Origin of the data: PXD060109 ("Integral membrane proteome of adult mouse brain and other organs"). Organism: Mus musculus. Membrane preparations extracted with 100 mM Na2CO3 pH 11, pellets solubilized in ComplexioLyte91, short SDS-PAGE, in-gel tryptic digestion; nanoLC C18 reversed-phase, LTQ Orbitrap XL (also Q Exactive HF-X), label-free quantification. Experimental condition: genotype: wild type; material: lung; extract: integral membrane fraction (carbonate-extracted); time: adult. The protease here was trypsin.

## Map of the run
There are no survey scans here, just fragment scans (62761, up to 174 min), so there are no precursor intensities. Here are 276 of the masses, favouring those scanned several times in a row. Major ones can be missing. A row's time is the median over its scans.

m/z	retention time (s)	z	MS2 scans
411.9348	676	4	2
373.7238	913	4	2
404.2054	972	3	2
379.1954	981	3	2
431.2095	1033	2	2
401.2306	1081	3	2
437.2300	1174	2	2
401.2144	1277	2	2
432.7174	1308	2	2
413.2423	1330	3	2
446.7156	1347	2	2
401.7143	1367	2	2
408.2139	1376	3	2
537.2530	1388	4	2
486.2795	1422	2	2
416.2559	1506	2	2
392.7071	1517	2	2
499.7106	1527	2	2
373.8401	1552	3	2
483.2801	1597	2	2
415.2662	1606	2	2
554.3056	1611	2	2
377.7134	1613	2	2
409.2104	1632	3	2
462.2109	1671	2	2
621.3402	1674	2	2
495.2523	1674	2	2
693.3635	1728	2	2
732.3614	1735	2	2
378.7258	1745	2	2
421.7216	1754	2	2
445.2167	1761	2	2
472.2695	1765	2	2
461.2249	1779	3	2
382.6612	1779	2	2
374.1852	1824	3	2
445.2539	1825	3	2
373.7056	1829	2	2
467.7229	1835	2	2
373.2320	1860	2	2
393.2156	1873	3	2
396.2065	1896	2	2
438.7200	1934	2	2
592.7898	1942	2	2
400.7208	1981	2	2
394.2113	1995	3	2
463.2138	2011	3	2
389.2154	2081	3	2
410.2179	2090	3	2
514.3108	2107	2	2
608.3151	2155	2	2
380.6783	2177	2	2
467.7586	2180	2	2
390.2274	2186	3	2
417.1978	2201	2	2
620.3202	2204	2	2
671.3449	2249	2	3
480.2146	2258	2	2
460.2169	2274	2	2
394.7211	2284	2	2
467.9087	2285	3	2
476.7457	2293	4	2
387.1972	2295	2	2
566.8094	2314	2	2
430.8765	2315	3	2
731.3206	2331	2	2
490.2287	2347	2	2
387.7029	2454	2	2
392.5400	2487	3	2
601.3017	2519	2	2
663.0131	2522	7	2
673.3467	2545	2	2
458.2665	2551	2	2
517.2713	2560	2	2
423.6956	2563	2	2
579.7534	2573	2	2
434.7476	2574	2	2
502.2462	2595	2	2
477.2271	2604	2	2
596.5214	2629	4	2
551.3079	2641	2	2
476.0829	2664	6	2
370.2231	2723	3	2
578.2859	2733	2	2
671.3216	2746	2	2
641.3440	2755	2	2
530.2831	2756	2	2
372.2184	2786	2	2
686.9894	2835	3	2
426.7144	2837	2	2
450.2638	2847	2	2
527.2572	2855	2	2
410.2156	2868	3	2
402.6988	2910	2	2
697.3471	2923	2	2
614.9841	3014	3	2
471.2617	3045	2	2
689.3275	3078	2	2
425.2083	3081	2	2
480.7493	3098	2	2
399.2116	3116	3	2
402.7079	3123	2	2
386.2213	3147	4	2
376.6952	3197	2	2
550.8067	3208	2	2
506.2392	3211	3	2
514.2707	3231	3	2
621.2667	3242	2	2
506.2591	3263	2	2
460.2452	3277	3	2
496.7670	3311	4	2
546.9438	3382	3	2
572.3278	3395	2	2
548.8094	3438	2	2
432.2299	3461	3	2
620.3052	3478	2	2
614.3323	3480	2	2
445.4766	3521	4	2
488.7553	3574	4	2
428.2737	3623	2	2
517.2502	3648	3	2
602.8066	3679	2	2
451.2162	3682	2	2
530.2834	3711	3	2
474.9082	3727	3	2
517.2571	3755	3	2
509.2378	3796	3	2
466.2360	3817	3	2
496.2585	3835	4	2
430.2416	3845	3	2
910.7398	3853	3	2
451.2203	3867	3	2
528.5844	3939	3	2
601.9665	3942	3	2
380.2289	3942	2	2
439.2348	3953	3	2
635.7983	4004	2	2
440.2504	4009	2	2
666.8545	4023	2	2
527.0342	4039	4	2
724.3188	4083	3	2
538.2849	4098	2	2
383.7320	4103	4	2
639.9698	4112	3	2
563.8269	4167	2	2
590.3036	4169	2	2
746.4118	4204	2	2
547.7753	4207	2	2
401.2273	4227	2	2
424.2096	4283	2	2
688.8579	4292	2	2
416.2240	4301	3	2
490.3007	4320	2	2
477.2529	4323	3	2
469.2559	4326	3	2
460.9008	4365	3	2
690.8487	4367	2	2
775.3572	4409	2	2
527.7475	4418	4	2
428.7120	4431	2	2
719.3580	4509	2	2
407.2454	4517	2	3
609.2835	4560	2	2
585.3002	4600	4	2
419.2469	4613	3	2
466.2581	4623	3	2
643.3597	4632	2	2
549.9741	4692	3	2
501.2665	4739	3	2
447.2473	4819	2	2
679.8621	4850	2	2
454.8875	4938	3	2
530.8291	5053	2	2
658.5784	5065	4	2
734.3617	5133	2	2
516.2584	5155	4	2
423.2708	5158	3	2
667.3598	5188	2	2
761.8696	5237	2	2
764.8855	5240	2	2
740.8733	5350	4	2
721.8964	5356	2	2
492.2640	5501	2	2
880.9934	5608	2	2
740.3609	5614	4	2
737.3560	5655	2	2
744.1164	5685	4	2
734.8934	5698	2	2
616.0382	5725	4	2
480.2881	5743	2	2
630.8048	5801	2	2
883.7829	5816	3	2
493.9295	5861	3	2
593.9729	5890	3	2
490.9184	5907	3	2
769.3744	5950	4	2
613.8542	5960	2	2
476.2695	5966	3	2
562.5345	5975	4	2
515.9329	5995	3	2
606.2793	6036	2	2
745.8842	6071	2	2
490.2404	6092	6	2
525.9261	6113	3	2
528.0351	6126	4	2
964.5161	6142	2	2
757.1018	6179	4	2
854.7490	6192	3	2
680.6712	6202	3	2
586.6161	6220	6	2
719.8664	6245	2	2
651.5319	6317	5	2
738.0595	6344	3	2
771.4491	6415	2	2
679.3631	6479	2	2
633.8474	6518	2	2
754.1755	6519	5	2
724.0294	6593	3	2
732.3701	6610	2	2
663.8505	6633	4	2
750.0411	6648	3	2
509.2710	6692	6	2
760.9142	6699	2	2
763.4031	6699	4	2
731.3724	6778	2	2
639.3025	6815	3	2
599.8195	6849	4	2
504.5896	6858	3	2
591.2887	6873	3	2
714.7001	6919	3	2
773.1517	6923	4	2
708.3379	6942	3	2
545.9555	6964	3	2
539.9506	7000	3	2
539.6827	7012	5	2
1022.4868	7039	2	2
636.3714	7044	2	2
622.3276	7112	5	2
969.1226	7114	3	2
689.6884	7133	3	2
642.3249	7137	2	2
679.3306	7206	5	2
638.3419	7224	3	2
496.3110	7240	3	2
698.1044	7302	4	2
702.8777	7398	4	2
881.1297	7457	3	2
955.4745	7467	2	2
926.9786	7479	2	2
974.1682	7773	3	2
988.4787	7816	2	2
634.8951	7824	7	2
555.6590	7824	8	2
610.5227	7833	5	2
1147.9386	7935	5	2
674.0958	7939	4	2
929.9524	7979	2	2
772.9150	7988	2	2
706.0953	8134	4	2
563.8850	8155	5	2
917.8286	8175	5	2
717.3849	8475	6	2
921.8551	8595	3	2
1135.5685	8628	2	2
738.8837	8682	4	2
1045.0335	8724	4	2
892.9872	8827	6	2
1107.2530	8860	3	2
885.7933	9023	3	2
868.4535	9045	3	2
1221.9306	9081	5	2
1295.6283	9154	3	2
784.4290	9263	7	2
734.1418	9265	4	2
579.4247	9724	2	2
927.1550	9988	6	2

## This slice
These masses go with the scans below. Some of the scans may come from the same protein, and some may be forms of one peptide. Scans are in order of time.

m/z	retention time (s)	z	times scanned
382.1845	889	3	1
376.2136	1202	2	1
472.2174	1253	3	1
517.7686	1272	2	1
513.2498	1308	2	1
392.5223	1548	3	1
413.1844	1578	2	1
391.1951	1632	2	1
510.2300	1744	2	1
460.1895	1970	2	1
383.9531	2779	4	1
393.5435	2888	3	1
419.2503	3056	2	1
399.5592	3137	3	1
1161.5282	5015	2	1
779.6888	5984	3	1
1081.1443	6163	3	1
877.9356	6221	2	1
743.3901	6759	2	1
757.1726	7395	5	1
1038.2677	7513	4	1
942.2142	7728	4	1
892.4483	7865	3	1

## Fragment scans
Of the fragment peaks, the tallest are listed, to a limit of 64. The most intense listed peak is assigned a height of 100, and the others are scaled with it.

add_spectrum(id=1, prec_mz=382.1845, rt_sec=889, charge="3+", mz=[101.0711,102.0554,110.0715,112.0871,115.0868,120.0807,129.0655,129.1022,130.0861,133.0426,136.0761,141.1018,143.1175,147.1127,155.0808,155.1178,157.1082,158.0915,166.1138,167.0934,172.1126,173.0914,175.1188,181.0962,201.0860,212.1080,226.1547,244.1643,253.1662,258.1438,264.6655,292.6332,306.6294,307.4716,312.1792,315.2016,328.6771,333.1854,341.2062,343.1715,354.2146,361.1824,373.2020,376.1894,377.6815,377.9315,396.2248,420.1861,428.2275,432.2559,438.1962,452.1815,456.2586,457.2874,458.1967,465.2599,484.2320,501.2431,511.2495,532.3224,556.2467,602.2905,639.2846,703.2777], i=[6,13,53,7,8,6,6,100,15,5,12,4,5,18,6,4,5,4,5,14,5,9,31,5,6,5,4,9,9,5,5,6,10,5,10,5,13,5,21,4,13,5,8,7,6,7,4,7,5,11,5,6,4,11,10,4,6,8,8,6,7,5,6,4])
Fragment ions: 102.0554 (imm E); 110.0715 (imm H); 112.0871 (imm R-NH3); 157.1082 (y1-H2O); 158.0915 (y1-NH3); 175.1188 (y1); 212.1080 (y3-H2O²⁺); 312.1792 (y2); 420.1861 (y7-CH4SO²⁺); 452.1815 (y7²⁺); 556.2467 (y4); 639.2846 (y5-CH4SO); 703.2777 (y5)
Top hit: LKAEM[+15.9949]DEHR, high, 98%

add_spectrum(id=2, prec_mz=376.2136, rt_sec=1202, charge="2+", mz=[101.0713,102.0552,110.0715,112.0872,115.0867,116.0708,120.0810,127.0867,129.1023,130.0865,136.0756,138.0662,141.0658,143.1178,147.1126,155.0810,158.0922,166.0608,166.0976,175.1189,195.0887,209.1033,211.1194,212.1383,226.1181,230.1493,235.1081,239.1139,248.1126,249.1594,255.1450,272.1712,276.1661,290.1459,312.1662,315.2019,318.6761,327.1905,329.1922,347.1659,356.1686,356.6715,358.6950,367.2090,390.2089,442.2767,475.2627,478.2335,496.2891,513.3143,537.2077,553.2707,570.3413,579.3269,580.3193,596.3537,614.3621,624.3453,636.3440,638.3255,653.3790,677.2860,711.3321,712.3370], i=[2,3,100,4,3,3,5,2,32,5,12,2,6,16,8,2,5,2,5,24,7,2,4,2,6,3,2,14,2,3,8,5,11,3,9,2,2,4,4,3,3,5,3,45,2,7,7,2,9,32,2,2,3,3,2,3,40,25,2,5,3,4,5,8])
Fragment ions: 110.0715 (imm H); 112.0872 (imm R-NH3); 127.0867 (internal GP-CO); 155.0810 (internal GP); 158.0922 (y1-NH3); 175.1189 (y1); 211.1194 (a2); 239.1139 (b2); 255.1450 (y2-NH3); 272.1712 (y2); 312.1662 (y3-NH3); 329.1922 (y3); 367.2090 (precursor-H2O²⁺); 442.2767 (y4); 496.2891 (y5-NH3); 513.3143 (y5); 596.3537 (y6-H2O); 614.3621 (y6)
Top hit: HTALGPR, high, 99%

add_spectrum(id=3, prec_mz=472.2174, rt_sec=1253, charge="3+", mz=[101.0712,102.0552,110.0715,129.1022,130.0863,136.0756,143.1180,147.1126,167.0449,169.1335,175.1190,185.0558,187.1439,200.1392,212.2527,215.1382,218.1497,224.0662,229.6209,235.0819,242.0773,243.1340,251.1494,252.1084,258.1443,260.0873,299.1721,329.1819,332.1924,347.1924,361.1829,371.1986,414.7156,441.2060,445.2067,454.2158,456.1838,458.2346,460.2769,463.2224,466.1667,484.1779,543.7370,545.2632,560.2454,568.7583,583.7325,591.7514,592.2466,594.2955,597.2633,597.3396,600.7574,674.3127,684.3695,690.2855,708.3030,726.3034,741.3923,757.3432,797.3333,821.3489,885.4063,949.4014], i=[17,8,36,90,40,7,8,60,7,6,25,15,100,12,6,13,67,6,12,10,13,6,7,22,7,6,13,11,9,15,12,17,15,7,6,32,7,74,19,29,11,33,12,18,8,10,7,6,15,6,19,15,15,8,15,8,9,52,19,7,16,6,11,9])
Fragment ions: 101.0712 (imm Q); 102.0552 (imm E); 110.0715 (imm H); 175.1190 (y1); 187.1439 (a2); 215.1382 (b2); 229.6209 (y4²⁺); 329.1819 (b3); 361.1829 (y3); 441.2060 (y4-NH3); 458.2346 (y4); 543.7370 (y9²⁺); 545.2632 (y5); 568.7583 (y10-CH4SO²⁺); 591.7514 (y10-H2O²⁺); 592.2466 (y10-NH3²⁺); 594.2955 (b5); 600.7574 (y10²⁺); 674.3127 (y6); 757.3432 (y7-CH4SO); 821.3489 (y7); 885.4063 (y8-CH4SO); 949.4014 (y8)
Top hit: TINHQM[+15.9949]ESPGER, high, 99%

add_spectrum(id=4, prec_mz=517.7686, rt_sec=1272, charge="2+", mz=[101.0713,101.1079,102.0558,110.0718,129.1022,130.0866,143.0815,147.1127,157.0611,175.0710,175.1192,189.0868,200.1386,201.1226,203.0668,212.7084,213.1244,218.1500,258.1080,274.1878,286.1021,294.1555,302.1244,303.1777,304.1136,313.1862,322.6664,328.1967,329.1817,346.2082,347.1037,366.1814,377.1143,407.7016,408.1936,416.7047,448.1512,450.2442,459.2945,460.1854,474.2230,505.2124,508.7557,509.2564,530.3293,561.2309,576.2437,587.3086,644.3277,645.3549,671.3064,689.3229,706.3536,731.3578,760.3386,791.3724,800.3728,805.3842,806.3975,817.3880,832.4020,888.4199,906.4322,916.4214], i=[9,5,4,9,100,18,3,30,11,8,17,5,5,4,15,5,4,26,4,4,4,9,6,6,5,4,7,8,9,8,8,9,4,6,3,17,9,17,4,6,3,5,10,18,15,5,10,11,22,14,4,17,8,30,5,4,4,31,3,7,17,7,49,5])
Fragment ions: 101.0713 (imm Q); 101.1079 (a1); 129.1022 (y1-H2O); 130.0866 (y1-NH3); 147.1127 (y1); 200.1386 (y2-H2O); 201.1226 (y2-NH3); 213.1244 (b2-NH3); 218.1500 (y2); 313.1862 (internal ALQ); 328.1967 (y3-H2O); 329.1817 (y3-NH3); 346.2082 (y3); 347.1037 (internal C[+57.0215]DA); 377.1143 (internal TC[+57.0215]D); 448.1512 (internal TC[+57.0215]DA); 459.2945 (y4); 460.1854 (internal C[+57.0215]DAL); 505.2124 (b4); 509.2564 (precursor-NH3²⁺); 530.3293 (y5); 576.2437 (b5); 645.3549 (y6); 689.3229 (b6); 805.3842 (y7); 817.3880 (b7); 888.4199 (b8); 906.4322 (y8)
Top hit: KTC[+57.0215]DALQAK, high, 99%
Likely interfering peptide: SDTSGHFQR, charge 2, m/z 517.74; its peaks: 175.1192 (y1); 203.0668 (b2); 303.1777 (y2); 304.1136 (b3); 450.2442 (y3); 587.3086 (y4); 644.3277 (y5); 731.3578 (y6); 832.4020 (y7)

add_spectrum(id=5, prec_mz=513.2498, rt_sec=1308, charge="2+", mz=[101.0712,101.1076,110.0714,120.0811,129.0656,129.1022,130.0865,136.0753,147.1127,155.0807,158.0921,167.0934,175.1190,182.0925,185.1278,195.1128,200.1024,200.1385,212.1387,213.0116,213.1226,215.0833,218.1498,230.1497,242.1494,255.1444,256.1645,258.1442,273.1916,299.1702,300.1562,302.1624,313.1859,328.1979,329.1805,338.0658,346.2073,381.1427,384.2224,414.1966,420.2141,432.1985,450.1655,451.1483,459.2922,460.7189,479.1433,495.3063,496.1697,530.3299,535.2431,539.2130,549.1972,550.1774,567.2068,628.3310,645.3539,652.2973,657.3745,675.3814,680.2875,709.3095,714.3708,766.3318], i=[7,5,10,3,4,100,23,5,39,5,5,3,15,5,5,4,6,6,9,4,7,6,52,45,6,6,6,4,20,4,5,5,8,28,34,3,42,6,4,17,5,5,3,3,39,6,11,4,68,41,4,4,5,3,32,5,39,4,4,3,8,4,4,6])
Compared with scan 4, the neutral mass is about 9.04 Da lighter. Recurring here: that scan's y1, y2, y3, y4, y5 and y6. Moved by the same mass: that scan's b4 to 496.1697, b5 to 567.2068, b6 to 680.2875.
Fragment ions: 101.0712 (imm Q); 101.1076 (a1); 129.1022 (y1-H2O); 130.0865 (y1-NH3); 147.1127 (y1); 185.1278 (internal AL); 200.1024 (internal QA); 200.1385 (y2-H2O); 212.1387 (b2-H2O); 213.1226 (b2-NH3); 218.1498 (y2); 230.1497 (b2); 242.1494 (internal LQ); 300.1562 (internal DAL); 313.1859 (internal ALQ); 328.1979 (y3-H2O); 329.1805 (y3-NH3); 338.0658 (internal C[+47.9847]DA); 346.2073 (y3); 381.1427 (b3); 384.2224 (internal ALQA); 451.1483 (internal C[+47.9847]DAL); 459.2922 (y4); 479.1433 (b4-NH3); 496.1697 (b4); 530.3299 (y5); 539.2130 (a5); 549.1972 (b5-H2O); 550.1774 (b5-NH3); 567.2068 (b5); 628.3310 (y6-NH3); 645.3539 (y6); 652.2973 (a6); 680.2875 (b6)
Top hit: KTC[+47.9847]DALQAK, fairly high, 90%

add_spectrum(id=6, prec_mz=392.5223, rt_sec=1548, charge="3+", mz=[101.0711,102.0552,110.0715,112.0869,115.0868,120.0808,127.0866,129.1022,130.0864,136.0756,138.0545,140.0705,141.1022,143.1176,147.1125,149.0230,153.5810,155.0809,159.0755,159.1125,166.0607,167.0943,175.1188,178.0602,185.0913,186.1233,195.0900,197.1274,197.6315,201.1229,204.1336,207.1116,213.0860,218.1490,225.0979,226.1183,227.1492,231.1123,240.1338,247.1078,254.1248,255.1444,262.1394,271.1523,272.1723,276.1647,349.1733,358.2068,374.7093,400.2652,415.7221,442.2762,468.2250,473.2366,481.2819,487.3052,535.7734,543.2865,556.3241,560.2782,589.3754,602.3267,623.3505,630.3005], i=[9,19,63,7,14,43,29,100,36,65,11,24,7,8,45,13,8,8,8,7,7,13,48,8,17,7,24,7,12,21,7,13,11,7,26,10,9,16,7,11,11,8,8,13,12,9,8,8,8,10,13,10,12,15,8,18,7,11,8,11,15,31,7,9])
Fragment ions: 102.0552 (a1); 112.0869 (imm R-NH3); 175.1188 (y1); 213.0860 (b2-H2O); 358.2068 (y6²⁺); 400.2652 (y3); 415.7221 (y7²⁺); 473.2366 (y8²⁺); 487.3052 (y4); 602.3267 (y5)
Top hit: ETDDIDSPKR, high, 98%

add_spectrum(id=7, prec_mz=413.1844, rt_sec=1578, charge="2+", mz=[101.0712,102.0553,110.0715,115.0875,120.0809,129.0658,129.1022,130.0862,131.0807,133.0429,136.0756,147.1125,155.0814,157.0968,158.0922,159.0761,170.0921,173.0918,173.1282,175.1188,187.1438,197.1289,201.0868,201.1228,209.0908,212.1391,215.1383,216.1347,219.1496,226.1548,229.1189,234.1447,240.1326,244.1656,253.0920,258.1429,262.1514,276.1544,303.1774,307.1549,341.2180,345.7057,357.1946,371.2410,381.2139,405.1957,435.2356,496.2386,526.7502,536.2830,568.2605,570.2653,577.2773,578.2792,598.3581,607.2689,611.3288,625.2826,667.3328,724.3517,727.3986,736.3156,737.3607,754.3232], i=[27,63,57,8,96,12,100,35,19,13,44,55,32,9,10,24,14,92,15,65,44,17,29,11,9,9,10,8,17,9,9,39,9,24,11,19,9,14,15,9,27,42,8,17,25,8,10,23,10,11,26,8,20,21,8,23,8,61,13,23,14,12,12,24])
Fragment ions: 102.0553 (imm E); 120.0809 (imm F); 129.1022 (y1-H2O); 130.0862 (y1-NH3); 147.1125 (y1); 173.0918 (a2); 201.0868 (b2); 216.1347 (y2-H2O); 234.1447 (y2); 381.2139 (y3); 496.2386 (y4); 607.2689 (y5-H2O); 625.2826 (y5); 736.3156 (y6-H2O); 754.3232 (y6)
Top hit: AEEDFSK, high, 99%

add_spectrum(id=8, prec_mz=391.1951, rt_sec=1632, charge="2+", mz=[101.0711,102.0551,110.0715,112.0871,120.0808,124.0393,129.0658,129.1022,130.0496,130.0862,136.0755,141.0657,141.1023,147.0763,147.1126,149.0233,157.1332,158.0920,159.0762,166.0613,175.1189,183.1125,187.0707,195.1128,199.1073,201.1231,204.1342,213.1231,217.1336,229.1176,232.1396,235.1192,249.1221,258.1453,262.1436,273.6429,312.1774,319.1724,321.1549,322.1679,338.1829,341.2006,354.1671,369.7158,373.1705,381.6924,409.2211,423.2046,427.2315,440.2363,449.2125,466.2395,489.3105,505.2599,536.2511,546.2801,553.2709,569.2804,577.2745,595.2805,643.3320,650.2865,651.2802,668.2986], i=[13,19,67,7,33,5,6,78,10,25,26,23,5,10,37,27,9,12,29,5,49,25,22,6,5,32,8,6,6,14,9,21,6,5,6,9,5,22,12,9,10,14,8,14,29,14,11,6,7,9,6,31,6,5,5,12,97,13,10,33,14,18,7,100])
Fragment ions: 102.0551 (a1); 112.0871 (imm R-NH3); 120.0808 (imm F); 158.0920 (y1-NH3); 175.1189 (y1); 201.1231 (a2); 229.1176 (b2); 373.1705 (b4); 409.2211 (y3); 449.2125 (y4-NH3); 466.2395 (y4); 553.2709 (y5)
Top hit: EVSGFSR, fairly high, 90%

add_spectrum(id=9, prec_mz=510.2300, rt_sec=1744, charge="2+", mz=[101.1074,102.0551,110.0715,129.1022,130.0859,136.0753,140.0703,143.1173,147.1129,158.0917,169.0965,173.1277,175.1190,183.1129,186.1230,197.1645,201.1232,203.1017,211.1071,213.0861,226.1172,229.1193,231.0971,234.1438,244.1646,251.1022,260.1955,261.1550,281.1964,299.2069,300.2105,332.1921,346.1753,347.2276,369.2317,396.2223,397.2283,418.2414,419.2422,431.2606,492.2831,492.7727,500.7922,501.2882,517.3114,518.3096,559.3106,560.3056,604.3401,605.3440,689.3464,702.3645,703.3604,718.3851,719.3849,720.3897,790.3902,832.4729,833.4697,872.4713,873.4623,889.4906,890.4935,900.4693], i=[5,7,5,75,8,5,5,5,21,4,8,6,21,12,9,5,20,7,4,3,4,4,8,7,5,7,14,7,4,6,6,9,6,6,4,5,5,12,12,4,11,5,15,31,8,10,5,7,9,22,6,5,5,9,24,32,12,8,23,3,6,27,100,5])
Fragment ions: 101.1074 (imm K); 102.0551 (a1); 129.1022 (y1-H2O); 130.0859 (y1-NH3); 147.1129 (y1); 203.1017 (a2); 213.0861 (b2-H2O); 231.0971 (b2); 244.1646 (y2); 559.3106 (y5)
Top hit: ETDDIDSPK, fairly high, 90%
Likely interfering peptide: KGLNSVATAR, charge 2, m/z 508.80; its peaks: 175.1190 (y1); 186.1230 (b2); 299.2069 (b3); 418.2414 (y4); 517.3114 (y5); 604.3401 (y6); 718.3851 (y7)

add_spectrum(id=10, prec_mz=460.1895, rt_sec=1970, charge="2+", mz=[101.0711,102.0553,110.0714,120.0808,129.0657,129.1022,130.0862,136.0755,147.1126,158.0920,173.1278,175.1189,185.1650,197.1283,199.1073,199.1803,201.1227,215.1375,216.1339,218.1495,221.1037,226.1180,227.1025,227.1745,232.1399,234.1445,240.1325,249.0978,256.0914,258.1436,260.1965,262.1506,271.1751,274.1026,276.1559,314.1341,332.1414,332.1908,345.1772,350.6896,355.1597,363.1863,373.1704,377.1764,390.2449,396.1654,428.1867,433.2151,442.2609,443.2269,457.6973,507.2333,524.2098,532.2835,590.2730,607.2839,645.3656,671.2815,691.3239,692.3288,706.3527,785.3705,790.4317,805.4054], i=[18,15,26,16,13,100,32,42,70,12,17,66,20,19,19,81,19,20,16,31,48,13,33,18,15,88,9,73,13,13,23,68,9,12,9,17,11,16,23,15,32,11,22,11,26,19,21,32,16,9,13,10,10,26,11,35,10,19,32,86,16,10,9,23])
Fragment ions: 101.0711 (imm Q); 110.0714 (imm H); 120.0808 (imm F); 158.0920 (y1-NH3); 175.1189 (y1); 221.1037 (a2); 249.0978 (b2); 262.1506 (y2); 377.1764 (y3); 396.1654 (b3); 428.1867 (precursor-CH4SO²⁺); 524.2098 (y4); 607.2839 (y5-CH4SO); 671.2815 (y5)
Top hit: [-17.0265]-QHFM[+15.9949]DSR, high, 99%

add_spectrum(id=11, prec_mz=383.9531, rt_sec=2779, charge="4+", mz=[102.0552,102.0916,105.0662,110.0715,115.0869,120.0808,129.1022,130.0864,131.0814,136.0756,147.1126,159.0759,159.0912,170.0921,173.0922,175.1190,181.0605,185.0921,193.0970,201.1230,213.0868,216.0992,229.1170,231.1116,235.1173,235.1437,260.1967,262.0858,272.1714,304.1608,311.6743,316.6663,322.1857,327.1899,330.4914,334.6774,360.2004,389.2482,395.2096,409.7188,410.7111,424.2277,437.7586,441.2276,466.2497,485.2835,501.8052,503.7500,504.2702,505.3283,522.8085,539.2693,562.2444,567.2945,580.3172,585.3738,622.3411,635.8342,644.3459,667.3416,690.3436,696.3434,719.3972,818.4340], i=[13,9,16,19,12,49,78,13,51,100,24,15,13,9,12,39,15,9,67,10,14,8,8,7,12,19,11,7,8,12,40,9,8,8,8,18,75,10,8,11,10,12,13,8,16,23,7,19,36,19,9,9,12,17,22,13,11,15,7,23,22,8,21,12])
Fragment ions: 102.0552 (imm E); 131.0814 (a2); 159.0759 (b2); 175.1190 (y1); 304.1608 (y2); 409.7188 (y6²⁺); 522.8085 (y8²⁺); 562.2444 (y4); 580.3172 (y9²⁺); 635.8342 (y10-NH3²⁺); 644.3459 (y10²⁺); 690.3436 (y5); 818.4340 (y6)
Top hit: SASQDLIKKEEER, high, 99%

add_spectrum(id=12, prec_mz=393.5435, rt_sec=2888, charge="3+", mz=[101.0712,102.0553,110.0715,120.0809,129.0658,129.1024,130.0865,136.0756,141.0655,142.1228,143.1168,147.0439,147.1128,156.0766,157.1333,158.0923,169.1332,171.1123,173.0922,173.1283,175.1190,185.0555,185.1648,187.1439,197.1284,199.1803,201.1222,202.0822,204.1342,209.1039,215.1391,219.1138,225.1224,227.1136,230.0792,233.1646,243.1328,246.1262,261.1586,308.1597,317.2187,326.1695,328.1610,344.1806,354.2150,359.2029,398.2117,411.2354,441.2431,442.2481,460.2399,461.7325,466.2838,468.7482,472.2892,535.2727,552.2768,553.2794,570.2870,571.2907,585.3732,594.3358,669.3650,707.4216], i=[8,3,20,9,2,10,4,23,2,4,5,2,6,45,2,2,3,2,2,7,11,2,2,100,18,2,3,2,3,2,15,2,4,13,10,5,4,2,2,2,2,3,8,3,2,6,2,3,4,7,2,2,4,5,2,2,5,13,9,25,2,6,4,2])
Fragment ions: 101.0712 (imm Q); 102.0553 (a1); 129.1024 (y1-H2O); 130.0865 (y1-NH3); 136.0756 (imm Y); 147.1128 (y1); 215.1391 (a2); 225.1224 (b2-H2O); 243.1328 (b2); 354.2150 (y5²⁺); 411.2354 (y6²⁺); 460.2399 (y7-NH3²⁺); 468.7482 (y7²⁺); 594.3358 (y4); 707.4216 (y5)
Top hit: ELDNLQYRK, high, 99%
Likely interfering peptide: TIELTAH, charge 2, m/z 392.71; its peaks: 156.0766 (y1); 227.1136 (y2); 328.1610 (y3); 344.1806 (b3); 441.2431 (y4); 570.2870 (y5)

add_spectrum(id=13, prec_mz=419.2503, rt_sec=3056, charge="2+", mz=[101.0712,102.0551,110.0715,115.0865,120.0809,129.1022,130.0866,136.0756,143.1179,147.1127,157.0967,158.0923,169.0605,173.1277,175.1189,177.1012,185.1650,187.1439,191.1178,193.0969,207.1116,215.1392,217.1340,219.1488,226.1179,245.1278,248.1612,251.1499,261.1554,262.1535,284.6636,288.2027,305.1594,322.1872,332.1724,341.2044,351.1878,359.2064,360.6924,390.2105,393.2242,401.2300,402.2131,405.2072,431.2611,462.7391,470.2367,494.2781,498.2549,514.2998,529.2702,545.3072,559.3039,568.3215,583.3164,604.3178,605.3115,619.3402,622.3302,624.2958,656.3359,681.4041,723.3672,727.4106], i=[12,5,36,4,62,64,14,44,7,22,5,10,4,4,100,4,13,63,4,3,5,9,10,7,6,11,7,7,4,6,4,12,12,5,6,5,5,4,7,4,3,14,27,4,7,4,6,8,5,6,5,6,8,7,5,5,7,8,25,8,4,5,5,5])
Fragment ions: nothing assigned
Top hit: not identified

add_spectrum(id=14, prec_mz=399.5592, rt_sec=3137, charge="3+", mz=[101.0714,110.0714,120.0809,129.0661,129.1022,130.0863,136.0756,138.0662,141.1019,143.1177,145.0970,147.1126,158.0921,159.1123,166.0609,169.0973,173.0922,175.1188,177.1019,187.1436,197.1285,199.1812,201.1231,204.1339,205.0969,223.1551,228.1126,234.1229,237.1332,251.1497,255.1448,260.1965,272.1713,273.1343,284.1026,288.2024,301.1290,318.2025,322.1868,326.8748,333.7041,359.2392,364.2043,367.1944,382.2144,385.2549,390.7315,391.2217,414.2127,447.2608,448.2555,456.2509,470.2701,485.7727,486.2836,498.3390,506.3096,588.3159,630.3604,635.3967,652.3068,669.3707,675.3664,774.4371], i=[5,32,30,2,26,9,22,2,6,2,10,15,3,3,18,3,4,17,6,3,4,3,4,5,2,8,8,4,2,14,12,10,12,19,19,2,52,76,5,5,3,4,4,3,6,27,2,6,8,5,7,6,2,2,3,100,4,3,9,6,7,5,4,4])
Fragment ions: 101.0714 (imm Q); 110.0714 (imm H); 129.1022 (y1-H2O); 130.0863 (y1-NH3); 145.0970 (a2); 147.1126 (y1); 173.0922 (b2); 260.1965 (y2); 456.2509 (y8²⁺); 675.3664 (y6); 774.4371 (y7)
Top hit: TALHVTQADLK, fairly high, 90%

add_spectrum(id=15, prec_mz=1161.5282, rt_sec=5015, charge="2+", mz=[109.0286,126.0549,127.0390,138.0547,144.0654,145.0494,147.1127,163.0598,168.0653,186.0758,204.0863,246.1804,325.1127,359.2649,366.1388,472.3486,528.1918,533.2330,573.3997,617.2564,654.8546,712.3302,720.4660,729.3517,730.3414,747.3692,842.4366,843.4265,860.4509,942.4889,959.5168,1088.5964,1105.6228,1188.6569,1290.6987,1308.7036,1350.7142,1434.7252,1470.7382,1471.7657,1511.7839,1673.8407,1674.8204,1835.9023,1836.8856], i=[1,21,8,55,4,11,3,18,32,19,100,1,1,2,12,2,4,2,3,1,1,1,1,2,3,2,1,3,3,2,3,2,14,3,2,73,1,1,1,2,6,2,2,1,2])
Fragment ions: 138.0547 (HexNAc fragment oxonium); 144.0654 (HexNAc fragment oxonium); 147.1127 (y1); 168.0653 (HexNAc-2H2O oxonium); 186.0758 (HexNAc-H2O oxonium); 204.0863 (HexNAc oxonium); 246.1804 (y2); 359.2649 (y3); 366.1388 (HexHexNAc oxonium); 472.3486 (y4); 528.1918 (Hex2HexNAc oxonium); 533.2330 (b5); 573.3997 (y5); 617.2564 (b6-NH3); 654.8546 (Y1²⁺); 720.4660 (y6); 729.3517 (b7-H2O); 730.3414 (b7-NH3); 747.3692 (b7); 842.4366 (b8-H2O); 843.4265 (b8-NH3); 860.4509 (b8); 942.4889 (b9-NH3); 959.5168 (b9); 1105.6228 (Y0); 1308.7036 (Y1); 1511.7839 (Y2); 1673.8407 (Y3); 1835.9023 (Y4)
Top hit: AAEN[+1216.4229]FTLLVK, fairly high, 90%

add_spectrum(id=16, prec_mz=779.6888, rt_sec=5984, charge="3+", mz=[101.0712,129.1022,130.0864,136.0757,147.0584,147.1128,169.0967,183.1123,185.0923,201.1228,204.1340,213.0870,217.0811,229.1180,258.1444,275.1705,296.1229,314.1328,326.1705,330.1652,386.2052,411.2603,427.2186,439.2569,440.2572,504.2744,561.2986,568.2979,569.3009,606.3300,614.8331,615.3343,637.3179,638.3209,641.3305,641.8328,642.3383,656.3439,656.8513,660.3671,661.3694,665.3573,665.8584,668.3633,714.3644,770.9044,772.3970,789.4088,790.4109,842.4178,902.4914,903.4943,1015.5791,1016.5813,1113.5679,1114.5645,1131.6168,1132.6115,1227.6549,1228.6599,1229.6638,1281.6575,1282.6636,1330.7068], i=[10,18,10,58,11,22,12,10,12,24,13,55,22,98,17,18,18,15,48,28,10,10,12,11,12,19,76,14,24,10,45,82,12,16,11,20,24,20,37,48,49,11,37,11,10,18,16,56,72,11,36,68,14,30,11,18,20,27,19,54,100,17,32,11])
Fragment ions: 101.0712 (imm Q); 129.1022 (y1-H2O); 130.0864 (y1-NH3); 136.0757 (imm Y); 147.1128 (y1); 169.0967 (b2-H2O); 504.2744 (y4); 641.3305 (y5)
Top hit: VSETLQEVYSSDWDGHEDLK, low, 60%
Likely interfering peptide: LDTPDLLEVGTQQK, charge 2, m/z 778.91; its peaks: 229.1180 (b2); 275.1705 (y2); 330.1652 (b3); 427.2186 (b4); 561.2986 (y5); 660.3671 (y6); 789.4088 (y7); 902.4914 (y8); 1015.5791 (y9); 1227.6549 (y11)

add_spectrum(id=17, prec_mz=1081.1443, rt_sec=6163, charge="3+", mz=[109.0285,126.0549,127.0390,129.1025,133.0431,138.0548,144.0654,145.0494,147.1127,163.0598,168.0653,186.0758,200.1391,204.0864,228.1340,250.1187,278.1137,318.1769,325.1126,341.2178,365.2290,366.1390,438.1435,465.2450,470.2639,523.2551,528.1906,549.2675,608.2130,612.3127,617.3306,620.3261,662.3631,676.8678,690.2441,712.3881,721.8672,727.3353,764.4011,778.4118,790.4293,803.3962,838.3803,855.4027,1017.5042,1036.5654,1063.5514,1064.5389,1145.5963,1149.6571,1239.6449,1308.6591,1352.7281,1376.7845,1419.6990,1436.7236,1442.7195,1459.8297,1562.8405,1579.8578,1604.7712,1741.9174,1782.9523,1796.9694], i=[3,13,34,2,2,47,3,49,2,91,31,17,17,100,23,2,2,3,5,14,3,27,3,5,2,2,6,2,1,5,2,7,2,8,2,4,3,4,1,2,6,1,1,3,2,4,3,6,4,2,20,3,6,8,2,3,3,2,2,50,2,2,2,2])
Fragment ions: 129.1025 (y1-H2O); 138.0548 (HexNAc fragment oxonium); 144.0654 (HexNAc fragment oxonium); 147.1127 (y1); 168.0653 (HexNAc-2H2O oxonium); 186.0758 (HexNAc-H2O oxonium); 200.1391 (a2); 204.0864 (HexNAc oxonium); 228.1340 (b2); 341.2178 (b3); 366.1390 (HexHexNAc oxonium); 470.2639 (y8²⁺); 528.1906 (Hex2HexNAc oxonium); 712.3881 (y6); 790.4293 (Y1²⁺); 1036.5654 (y9); 1149.6571 (y10); 1376.7845 (Y0); 1579.8578 (Y1)
Top hit: NILPN[+1864.6342]ITTSYLK, fairly high, 90%

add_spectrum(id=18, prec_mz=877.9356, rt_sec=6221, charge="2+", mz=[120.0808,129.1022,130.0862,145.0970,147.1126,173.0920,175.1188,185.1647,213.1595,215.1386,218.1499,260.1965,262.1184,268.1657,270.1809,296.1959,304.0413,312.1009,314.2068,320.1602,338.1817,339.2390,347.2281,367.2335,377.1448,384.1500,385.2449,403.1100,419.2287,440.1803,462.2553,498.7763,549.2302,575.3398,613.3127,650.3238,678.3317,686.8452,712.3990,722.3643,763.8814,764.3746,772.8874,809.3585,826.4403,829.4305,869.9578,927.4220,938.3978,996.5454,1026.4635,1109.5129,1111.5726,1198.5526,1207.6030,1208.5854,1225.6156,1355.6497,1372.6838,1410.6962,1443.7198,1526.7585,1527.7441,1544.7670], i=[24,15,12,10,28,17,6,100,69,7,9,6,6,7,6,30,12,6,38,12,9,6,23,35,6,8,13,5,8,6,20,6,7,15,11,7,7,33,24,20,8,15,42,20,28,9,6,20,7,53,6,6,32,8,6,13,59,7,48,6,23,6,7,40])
Fragment ions: 129.1022 (y1-H2O); 130.0862 (y1-NH3); 147.1126 (y1); 173.0920 (a2); 218.1499 (y2); 384.1500 (b4-H2O); 440.1803 (y4); 927.4220 (y9)
Top hit: EANSIVITPGYGLC[+47.9847]AAK, low, 40%

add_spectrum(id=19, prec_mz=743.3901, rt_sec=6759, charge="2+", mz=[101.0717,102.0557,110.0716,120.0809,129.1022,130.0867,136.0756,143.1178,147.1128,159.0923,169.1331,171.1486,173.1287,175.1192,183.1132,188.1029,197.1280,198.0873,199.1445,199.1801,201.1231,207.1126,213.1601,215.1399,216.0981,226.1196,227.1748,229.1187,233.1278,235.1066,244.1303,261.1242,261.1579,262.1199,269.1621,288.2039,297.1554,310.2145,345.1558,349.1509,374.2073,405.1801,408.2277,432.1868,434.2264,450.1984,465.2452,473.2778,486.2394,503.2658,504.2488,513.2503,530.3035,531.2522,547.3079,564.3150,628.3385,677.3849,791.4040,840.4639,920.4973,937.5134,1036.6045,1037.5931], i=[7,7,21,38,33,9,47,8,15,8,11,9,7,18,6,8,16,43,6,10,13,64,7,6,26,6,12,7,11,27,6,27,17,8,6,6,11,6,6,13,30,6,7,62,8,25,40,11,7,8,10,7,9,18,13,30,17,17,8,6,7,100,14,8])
Fragment ions: 120.0809 (imm F); 129.1022 (y1-H2O); 130.0867 (y1-NH3); 136.0756 (imm Y); 147.1128 (y1); 169.1331 (internal VP-CO); 173.1287 (internal TV-CO); 183.1132 (internal TV-H2O); 188.1029 (internal NT-CO); 197.1280 (internal VP); 198.0873 (internal NT-H2O); 201.1231 (internal TV); 207.1126 (a2); 213.1601 (internal IV); 216.0981 (internal NT); 233.1278 (internal PY-CO); 235.1066 (b2); 244.1303 (y2-NH3); 261.1242 (internal PY); 261.1579 (y2); 262.1199 (internal FN); 349.1509 (b3); 374.2073 (internal PYI); 408.2277 (y3); 432.1868 (b4-H2O); 450.1984 (b4); 465.2452 (y4); 473.2778 (internal VPYI); 531.2522 (b5-H2O); 564.3150 (y5); 840.4639 (y7); 920.4973 (y8-NH3); 937.5134 (y8)
Top hit: SFNTVPYIVGFNK, high, 99%

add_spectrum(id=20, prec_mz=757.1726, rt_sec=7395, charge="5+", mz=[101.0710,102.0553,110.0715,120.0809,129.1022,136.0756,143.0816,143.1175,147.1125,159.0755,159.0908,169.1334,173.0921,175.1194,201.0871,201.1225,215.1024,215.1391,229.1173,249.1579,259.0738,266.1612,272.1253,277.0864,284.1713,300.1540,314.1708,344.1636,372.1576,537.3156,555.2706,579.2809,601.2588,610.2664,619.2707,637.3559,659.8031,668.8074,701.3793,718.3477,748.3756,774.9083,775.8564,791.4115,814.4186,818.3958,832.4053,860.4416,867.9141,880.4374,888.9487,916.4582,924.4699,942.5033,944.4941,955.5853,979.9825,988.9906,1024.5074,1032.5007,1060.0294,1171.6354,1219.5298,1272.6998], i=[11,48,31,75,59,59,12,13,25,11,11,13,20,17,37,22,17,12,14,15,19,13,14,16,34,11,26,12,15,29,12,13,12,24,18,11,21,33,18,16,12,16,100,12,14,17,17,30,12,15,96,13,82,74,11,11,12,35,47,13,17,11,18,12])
Fragment ions: 102.0553 (a1); 110.0715 (imm H); 120.0809 (imm F); 129.1022 (y1-H2O); 136.0756 (imm Y); 143.0816 (internal AA); 147.1125 (y1); 173.0921 (internal AE-CO); 201.0871 (internal AE); 201.1225 (internal DL-CO); 215.1024 (internal VD); 229.1173 (internal DL); 259.0738 (b2-H2O); 266.1612 (y2-H2O); 272.1253 (internal AAE); 277.0864 (b2); 284.1713 (y2); 300.1540 (internal DLA); 314.1708 (internal VVD); 372.1576 (b3-H2O); 610.2664 (b11-H2O²⁺); 619.2707 (b11²⁺); 659.8031 (b12-H2O²⁺); 668.8074 (b12²⁺); 701.3793 (y12²⁺); 718.3477 (b13²⁺); 774.9083 (y13²⁺); 775.8564 (b14²⁺); 832.4053 (b15²⁺); 860.4416 (y15²⁺); 867.9141 (b16²⁺); 880.4374 (y16-NH3²⁺); 888.9487 (y16²⁺); 924.4699 (y17²⁺); 942.5033 (y8); 979.9825 (y18-H2O²⁺); 988.9906 (y18²⁺); 1024.5074 (y19²⁺); 1060.0294 (y20²⁺); 1171.6354 (y10); 1219.5298 (b11-H2O); 1272.6998 (y11)
Top hit: EM[+15.9949]IESMKEGSVVVDLAAEAGGNFETTKPGELYVHK, high, 99%

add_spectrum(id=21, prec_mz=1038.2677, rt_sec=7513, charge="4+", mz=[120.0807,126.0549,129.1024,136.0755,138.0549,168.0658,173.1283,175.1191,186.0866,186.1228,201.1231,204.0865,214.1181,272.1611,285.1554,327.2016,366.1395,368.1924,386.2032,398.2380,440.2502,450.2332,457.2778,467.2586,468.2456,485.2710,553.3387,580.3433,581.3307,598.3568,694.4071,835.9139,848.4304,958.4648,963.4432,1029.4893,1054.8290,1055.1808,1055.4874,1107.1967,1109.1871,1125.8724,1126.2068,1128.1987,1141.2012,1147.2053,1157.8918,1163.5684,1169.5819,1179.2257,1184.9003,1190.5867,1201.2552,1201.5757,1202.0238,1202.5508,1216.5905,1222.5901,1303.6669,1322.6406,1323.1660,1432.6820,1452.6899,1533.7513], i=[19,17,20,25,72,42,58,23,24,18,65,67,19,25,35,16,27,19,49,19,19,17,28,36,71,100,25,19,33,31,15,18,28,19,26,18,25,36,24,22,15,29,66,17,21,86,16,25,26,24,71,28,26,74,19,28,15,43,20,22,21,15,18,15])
Fragment ions: 136.0755 (imm Y); 173.1283 (a2); 175.1191 (y1); 186.0866 (internal AN); 186.1228 (internal GK); 201.1231 (b2); 214.1181 (internal NV); 272.1611 (b3); 285.1554 (internal ANV); 327.2016 (internal NVI); 368.1924 (b4-H2O); 386.2032 (b4); 398.2380 (internal LANV); 457.2778 (a5); 467.2586 (b5-H2O); 468.2456 (b5-NH3); 485.2710 (b5); 580.3433 (b6-H2O); 581.3307 (b6-NH3); 598.3568 (b6); 694.4071 (b7-NH3); 835.9139 (y14²⁺); 848.4304 (y7); 958.4648 (y17²⁺); 963.4432 (y8); 1054.8290 (y30³⁺); 1109.1871 (y31³⁺); 1128.1987 (y32³⁺); 1147.2053 (y33³⁺); 1184.9003 (y34³⁺); 1190.5867 (y10); 1201.5757 (y21²⁺); 1222.5901 (y35³⁺); 1303.6669 (y11); 1322.6406 (y24²⁺); 1533.7513 (y13)
Top hit: SLANVILGGYGTTSTAGGKPM[+15.9949]EISGTHTEINLDNAVEM[+15.9949]IR, high, 99%

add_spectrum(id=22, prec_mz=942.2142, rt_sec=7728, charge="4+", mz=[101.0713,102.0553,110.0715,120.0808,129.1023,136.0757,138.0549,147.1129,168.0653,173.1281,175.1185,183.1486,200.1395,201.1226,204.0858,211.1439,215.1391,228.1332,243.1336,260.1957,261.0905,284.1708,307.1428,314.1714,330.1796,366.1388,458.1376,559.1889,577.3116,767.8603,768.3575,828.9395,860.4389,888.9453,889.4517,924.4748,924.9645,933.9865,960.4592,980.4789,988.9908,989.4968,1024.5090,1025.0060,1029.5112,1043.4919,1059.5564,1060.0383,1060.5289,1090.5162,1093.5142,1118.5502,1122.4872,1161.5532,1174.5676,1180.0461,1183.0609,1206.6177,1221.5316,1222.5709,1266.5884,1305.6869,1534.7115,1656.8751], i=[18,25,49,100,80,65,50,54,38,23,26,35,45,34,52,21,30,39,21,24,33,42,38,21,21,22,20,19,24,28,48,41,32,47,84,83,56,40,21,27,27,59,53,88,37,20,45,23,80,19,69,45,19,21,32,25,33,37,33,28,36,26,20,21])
Relative to scan 20, this peptide measures about 16.00 Da lighter. Shared peaks include that scan's y1, y2, y15²⁺, y16²⁺, y17²⁺, y18²⁺, y19²⁺ and y20²⁺. Moved by the same mass, divided by the ion's charge: that scan's b2 to 261.0905, b14²⁺ to 767.8603.
Fragment ions: 102.0553 (a1); 110.0715 (imm H); 120.0808 (imm F); 129.1023 (y1-H2O); 136.0757 (imm Y); 147.1129 (y1); 261.0905 (b2); 284.1708 (y2); 314.1714 (internal VVD); 577.3116 (y10-H2O²⁺); 767.8603 (b14²⁺); 768.3575 (b14²⁺ 13C); 860.4389 (y15²⁺); 888.9453 (y16²⁺); 889.4517 (y16²⁺ 13C); 924.4748 (y17²⁺); 980.4789 (y18-NH3²⁺); 988.9908 (y18²⁺); 989.4968 (y18²⁺ 13C); 1024.5090 (y19²⁺); 1025.0060 (y19²⁺ 13C); 1043.4919 (b21-H2O²⁺); 1059.5564 (y30³⁺); 1060.0383 (y20²⁺); 1122.4872 (b10); 1161.5532 (b33³⁺); 1183.0609 (b23²⁺); 1221.5316 (b11); 1534.7115 (b14)
Top hit: EMIESMKEGSVVVDLAAEAGGNFETTKPGELYVHK, fairly high, 90%

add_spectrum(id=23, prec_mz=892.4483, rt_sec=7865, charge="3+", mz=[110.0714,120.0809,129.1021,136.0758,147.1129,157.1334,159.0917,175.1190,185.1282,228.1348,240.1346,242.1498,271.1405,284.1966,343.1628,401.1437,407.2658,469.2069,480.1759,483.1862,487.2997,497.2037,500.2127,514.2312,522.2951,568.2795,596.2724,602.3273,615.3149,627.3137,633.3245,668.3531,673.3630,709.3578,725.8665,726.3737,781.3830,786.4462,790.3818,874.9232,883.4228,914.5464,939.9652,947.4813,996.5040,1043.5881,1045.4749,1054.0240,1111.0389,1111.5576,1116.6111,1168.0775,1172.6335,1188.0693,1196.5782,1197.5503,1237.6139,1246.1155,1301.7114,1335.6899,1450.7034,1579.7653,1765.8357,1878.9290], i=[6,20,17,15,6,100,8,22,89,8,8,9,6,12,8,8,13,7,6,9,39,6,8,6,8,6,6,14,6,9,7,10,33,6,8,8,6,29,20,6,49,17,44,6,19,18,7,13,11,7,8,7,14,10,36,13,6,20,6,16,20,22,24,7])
Fragment ions: 136.0758 (imm Y); 157.1334 (a2); 159.0917 (imm W); 175.1190 (y1); 185.1282 (b2); 271.1405 (internal VGN); 284.1966 (b3); 343.1628 (internal NDL); 401.1437 (internal GNND); 487.2997 (y4); 522.2951 (y9²⁺); 602.3273 (y5); 668.3531 (y11²⁺); 673.3630 (y6); 725.8665 (y12²⁺); 726.3737 (y12²⁺ 13C); 781.3830 (y13-H2O²⁺); 786.4462 (y7); 790.3818 (y13²⁺); 874.9232 (y14-NH3²⁺); 883.4228 (y14²⁺); 914.5464 (y8); 939.9652 (y15²⁺); 996.5040 (y16²⁺); 1043.5881 (y9); 1054.0240 (y17²⁺); 1111.0389 (y18²⁺); 1168.0775 (y19²⁺); 1172.6335 (y10); 1188.0693 (y20-NH3²⁺); 1196.5782 (y20²⁺); 1237.6139 (y21-NH3²⁺); 1246.1155 (y21²⁺); 1335.6899 (y11); 1450.7034 (y12); 1579.7653 (y13); 1765.8357 (y14); 1878.9290 (y15)
Top hit: AIVGNNDLLWEDYEEKLADQALR, high, 99%

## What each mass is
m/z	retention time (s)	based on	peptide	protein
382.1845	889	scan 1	LKAEM[+15.9949]DEHR	Taok1 (or a close relative)
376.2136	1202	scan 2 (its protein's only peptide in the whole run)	HTALGPR	Gpsm3 (rests on one peptide)
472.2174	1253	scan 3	TINHQM[+15.9949]ESPGER	Limch1
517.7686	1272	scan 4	KTC[+57.0215]DALQAK	Nnt
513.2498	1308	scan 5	KTC[+47.9847]DALQAK	Nnt
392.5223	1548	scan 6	ETDDIDSPKR	Limch1
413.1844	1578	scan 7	AEEDFSK	Bin2
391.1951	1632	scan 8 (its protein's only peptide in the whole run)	EVSGFSR	Uncharacterized protein (Q9DAA9) (rests on one peptide)
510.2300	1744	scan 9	ETDDIDSPK	Limch1
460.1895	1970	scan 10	[-17.0265]-QHFM[+15.9949]DSR	Rhot1
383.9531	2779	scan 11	SASQDLIKKEEER	Limch1
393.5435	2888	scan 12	ELDNLQYRK	Taok1 (or a close relative)
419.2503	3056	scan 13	no label	-
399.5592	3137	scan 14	TALHVTQADLK	a variant or close relative of Rhot1
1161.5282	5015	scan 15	AAEN[+1216.4229]FTLLVK	P2rx4
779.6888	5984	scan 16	VSETLQEVYSSDWDGHEDLK (uncertain)	Bin2, if the peptide is right
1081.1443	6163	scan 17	NILPN[+1864.6342]ITTSYLK	P2rx4
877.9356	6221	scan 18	EANSIVITPGYGLC[+47.9847]AAK (only a guess)	Nnt, if the peptide is right
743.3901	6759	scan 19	SFNTVPYIVGFNK	Ces1c
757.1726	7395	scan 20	EM[+15.9949]IESMKEGSVVVDLAAEAGGNFETTKPGELYVHK	Nnt
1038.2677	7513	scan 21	SLANVILGGYGTTSTAGGKPM[+15.9949]EISGTHTEINLDNAVEM[+15.9949]IR	Nnt
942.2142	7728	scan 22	EMIESMKEGSVVVDLAAEAGGNFETTKPGELYVHK	Nnt
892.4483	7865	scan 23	AIVGNNDLLWEDYEEKLADQALR	Bin2

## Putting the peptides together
- Scans 1 and 12: 2 peptides of Serine/threonine-protein kinase TAO1 (Taok1, Q5F2E8). These scans cover residues 303-311 and 485-493 of its 1001 residues. Each could also come from a close relative.
- Scans 3, 6, 9 and 11: 4 peptides of LIM and calponin homology domains-containing protein 1 (Limch1, Q3UH68). These scans cover residues 163-172, 377-389 and 966-977 of its 1057 residues.
- Scans 4, 5, 20, 21 and 22: 3 peptides of NAD(P) transhydrogenase, mitochondrial (Nnt, Q61941). These scans cover residues 332-366, 883-922 and 1071-1079 of its 1086 residues. Scan 18 may belong here too.
- Scans 7 and 23: 2 peptides of Bridging integrator 2 (Bin2, D3Z6Q9). These scans cover residues 101-123 and 173-179 of its 489 residues. Scan 16 may belong here too.
- Scans 10 and 14: 2 peptides of Mitochondrial Rho GTPase 1 (Rhot1, Q8BG51) or of its close relatives.
- Scans 15 and 17: 2 peptides of P2X purinoceptor 4 (P2rx4, Q9JJX6). These scans cover residues 181-190 and 204-215 of its 388 residues.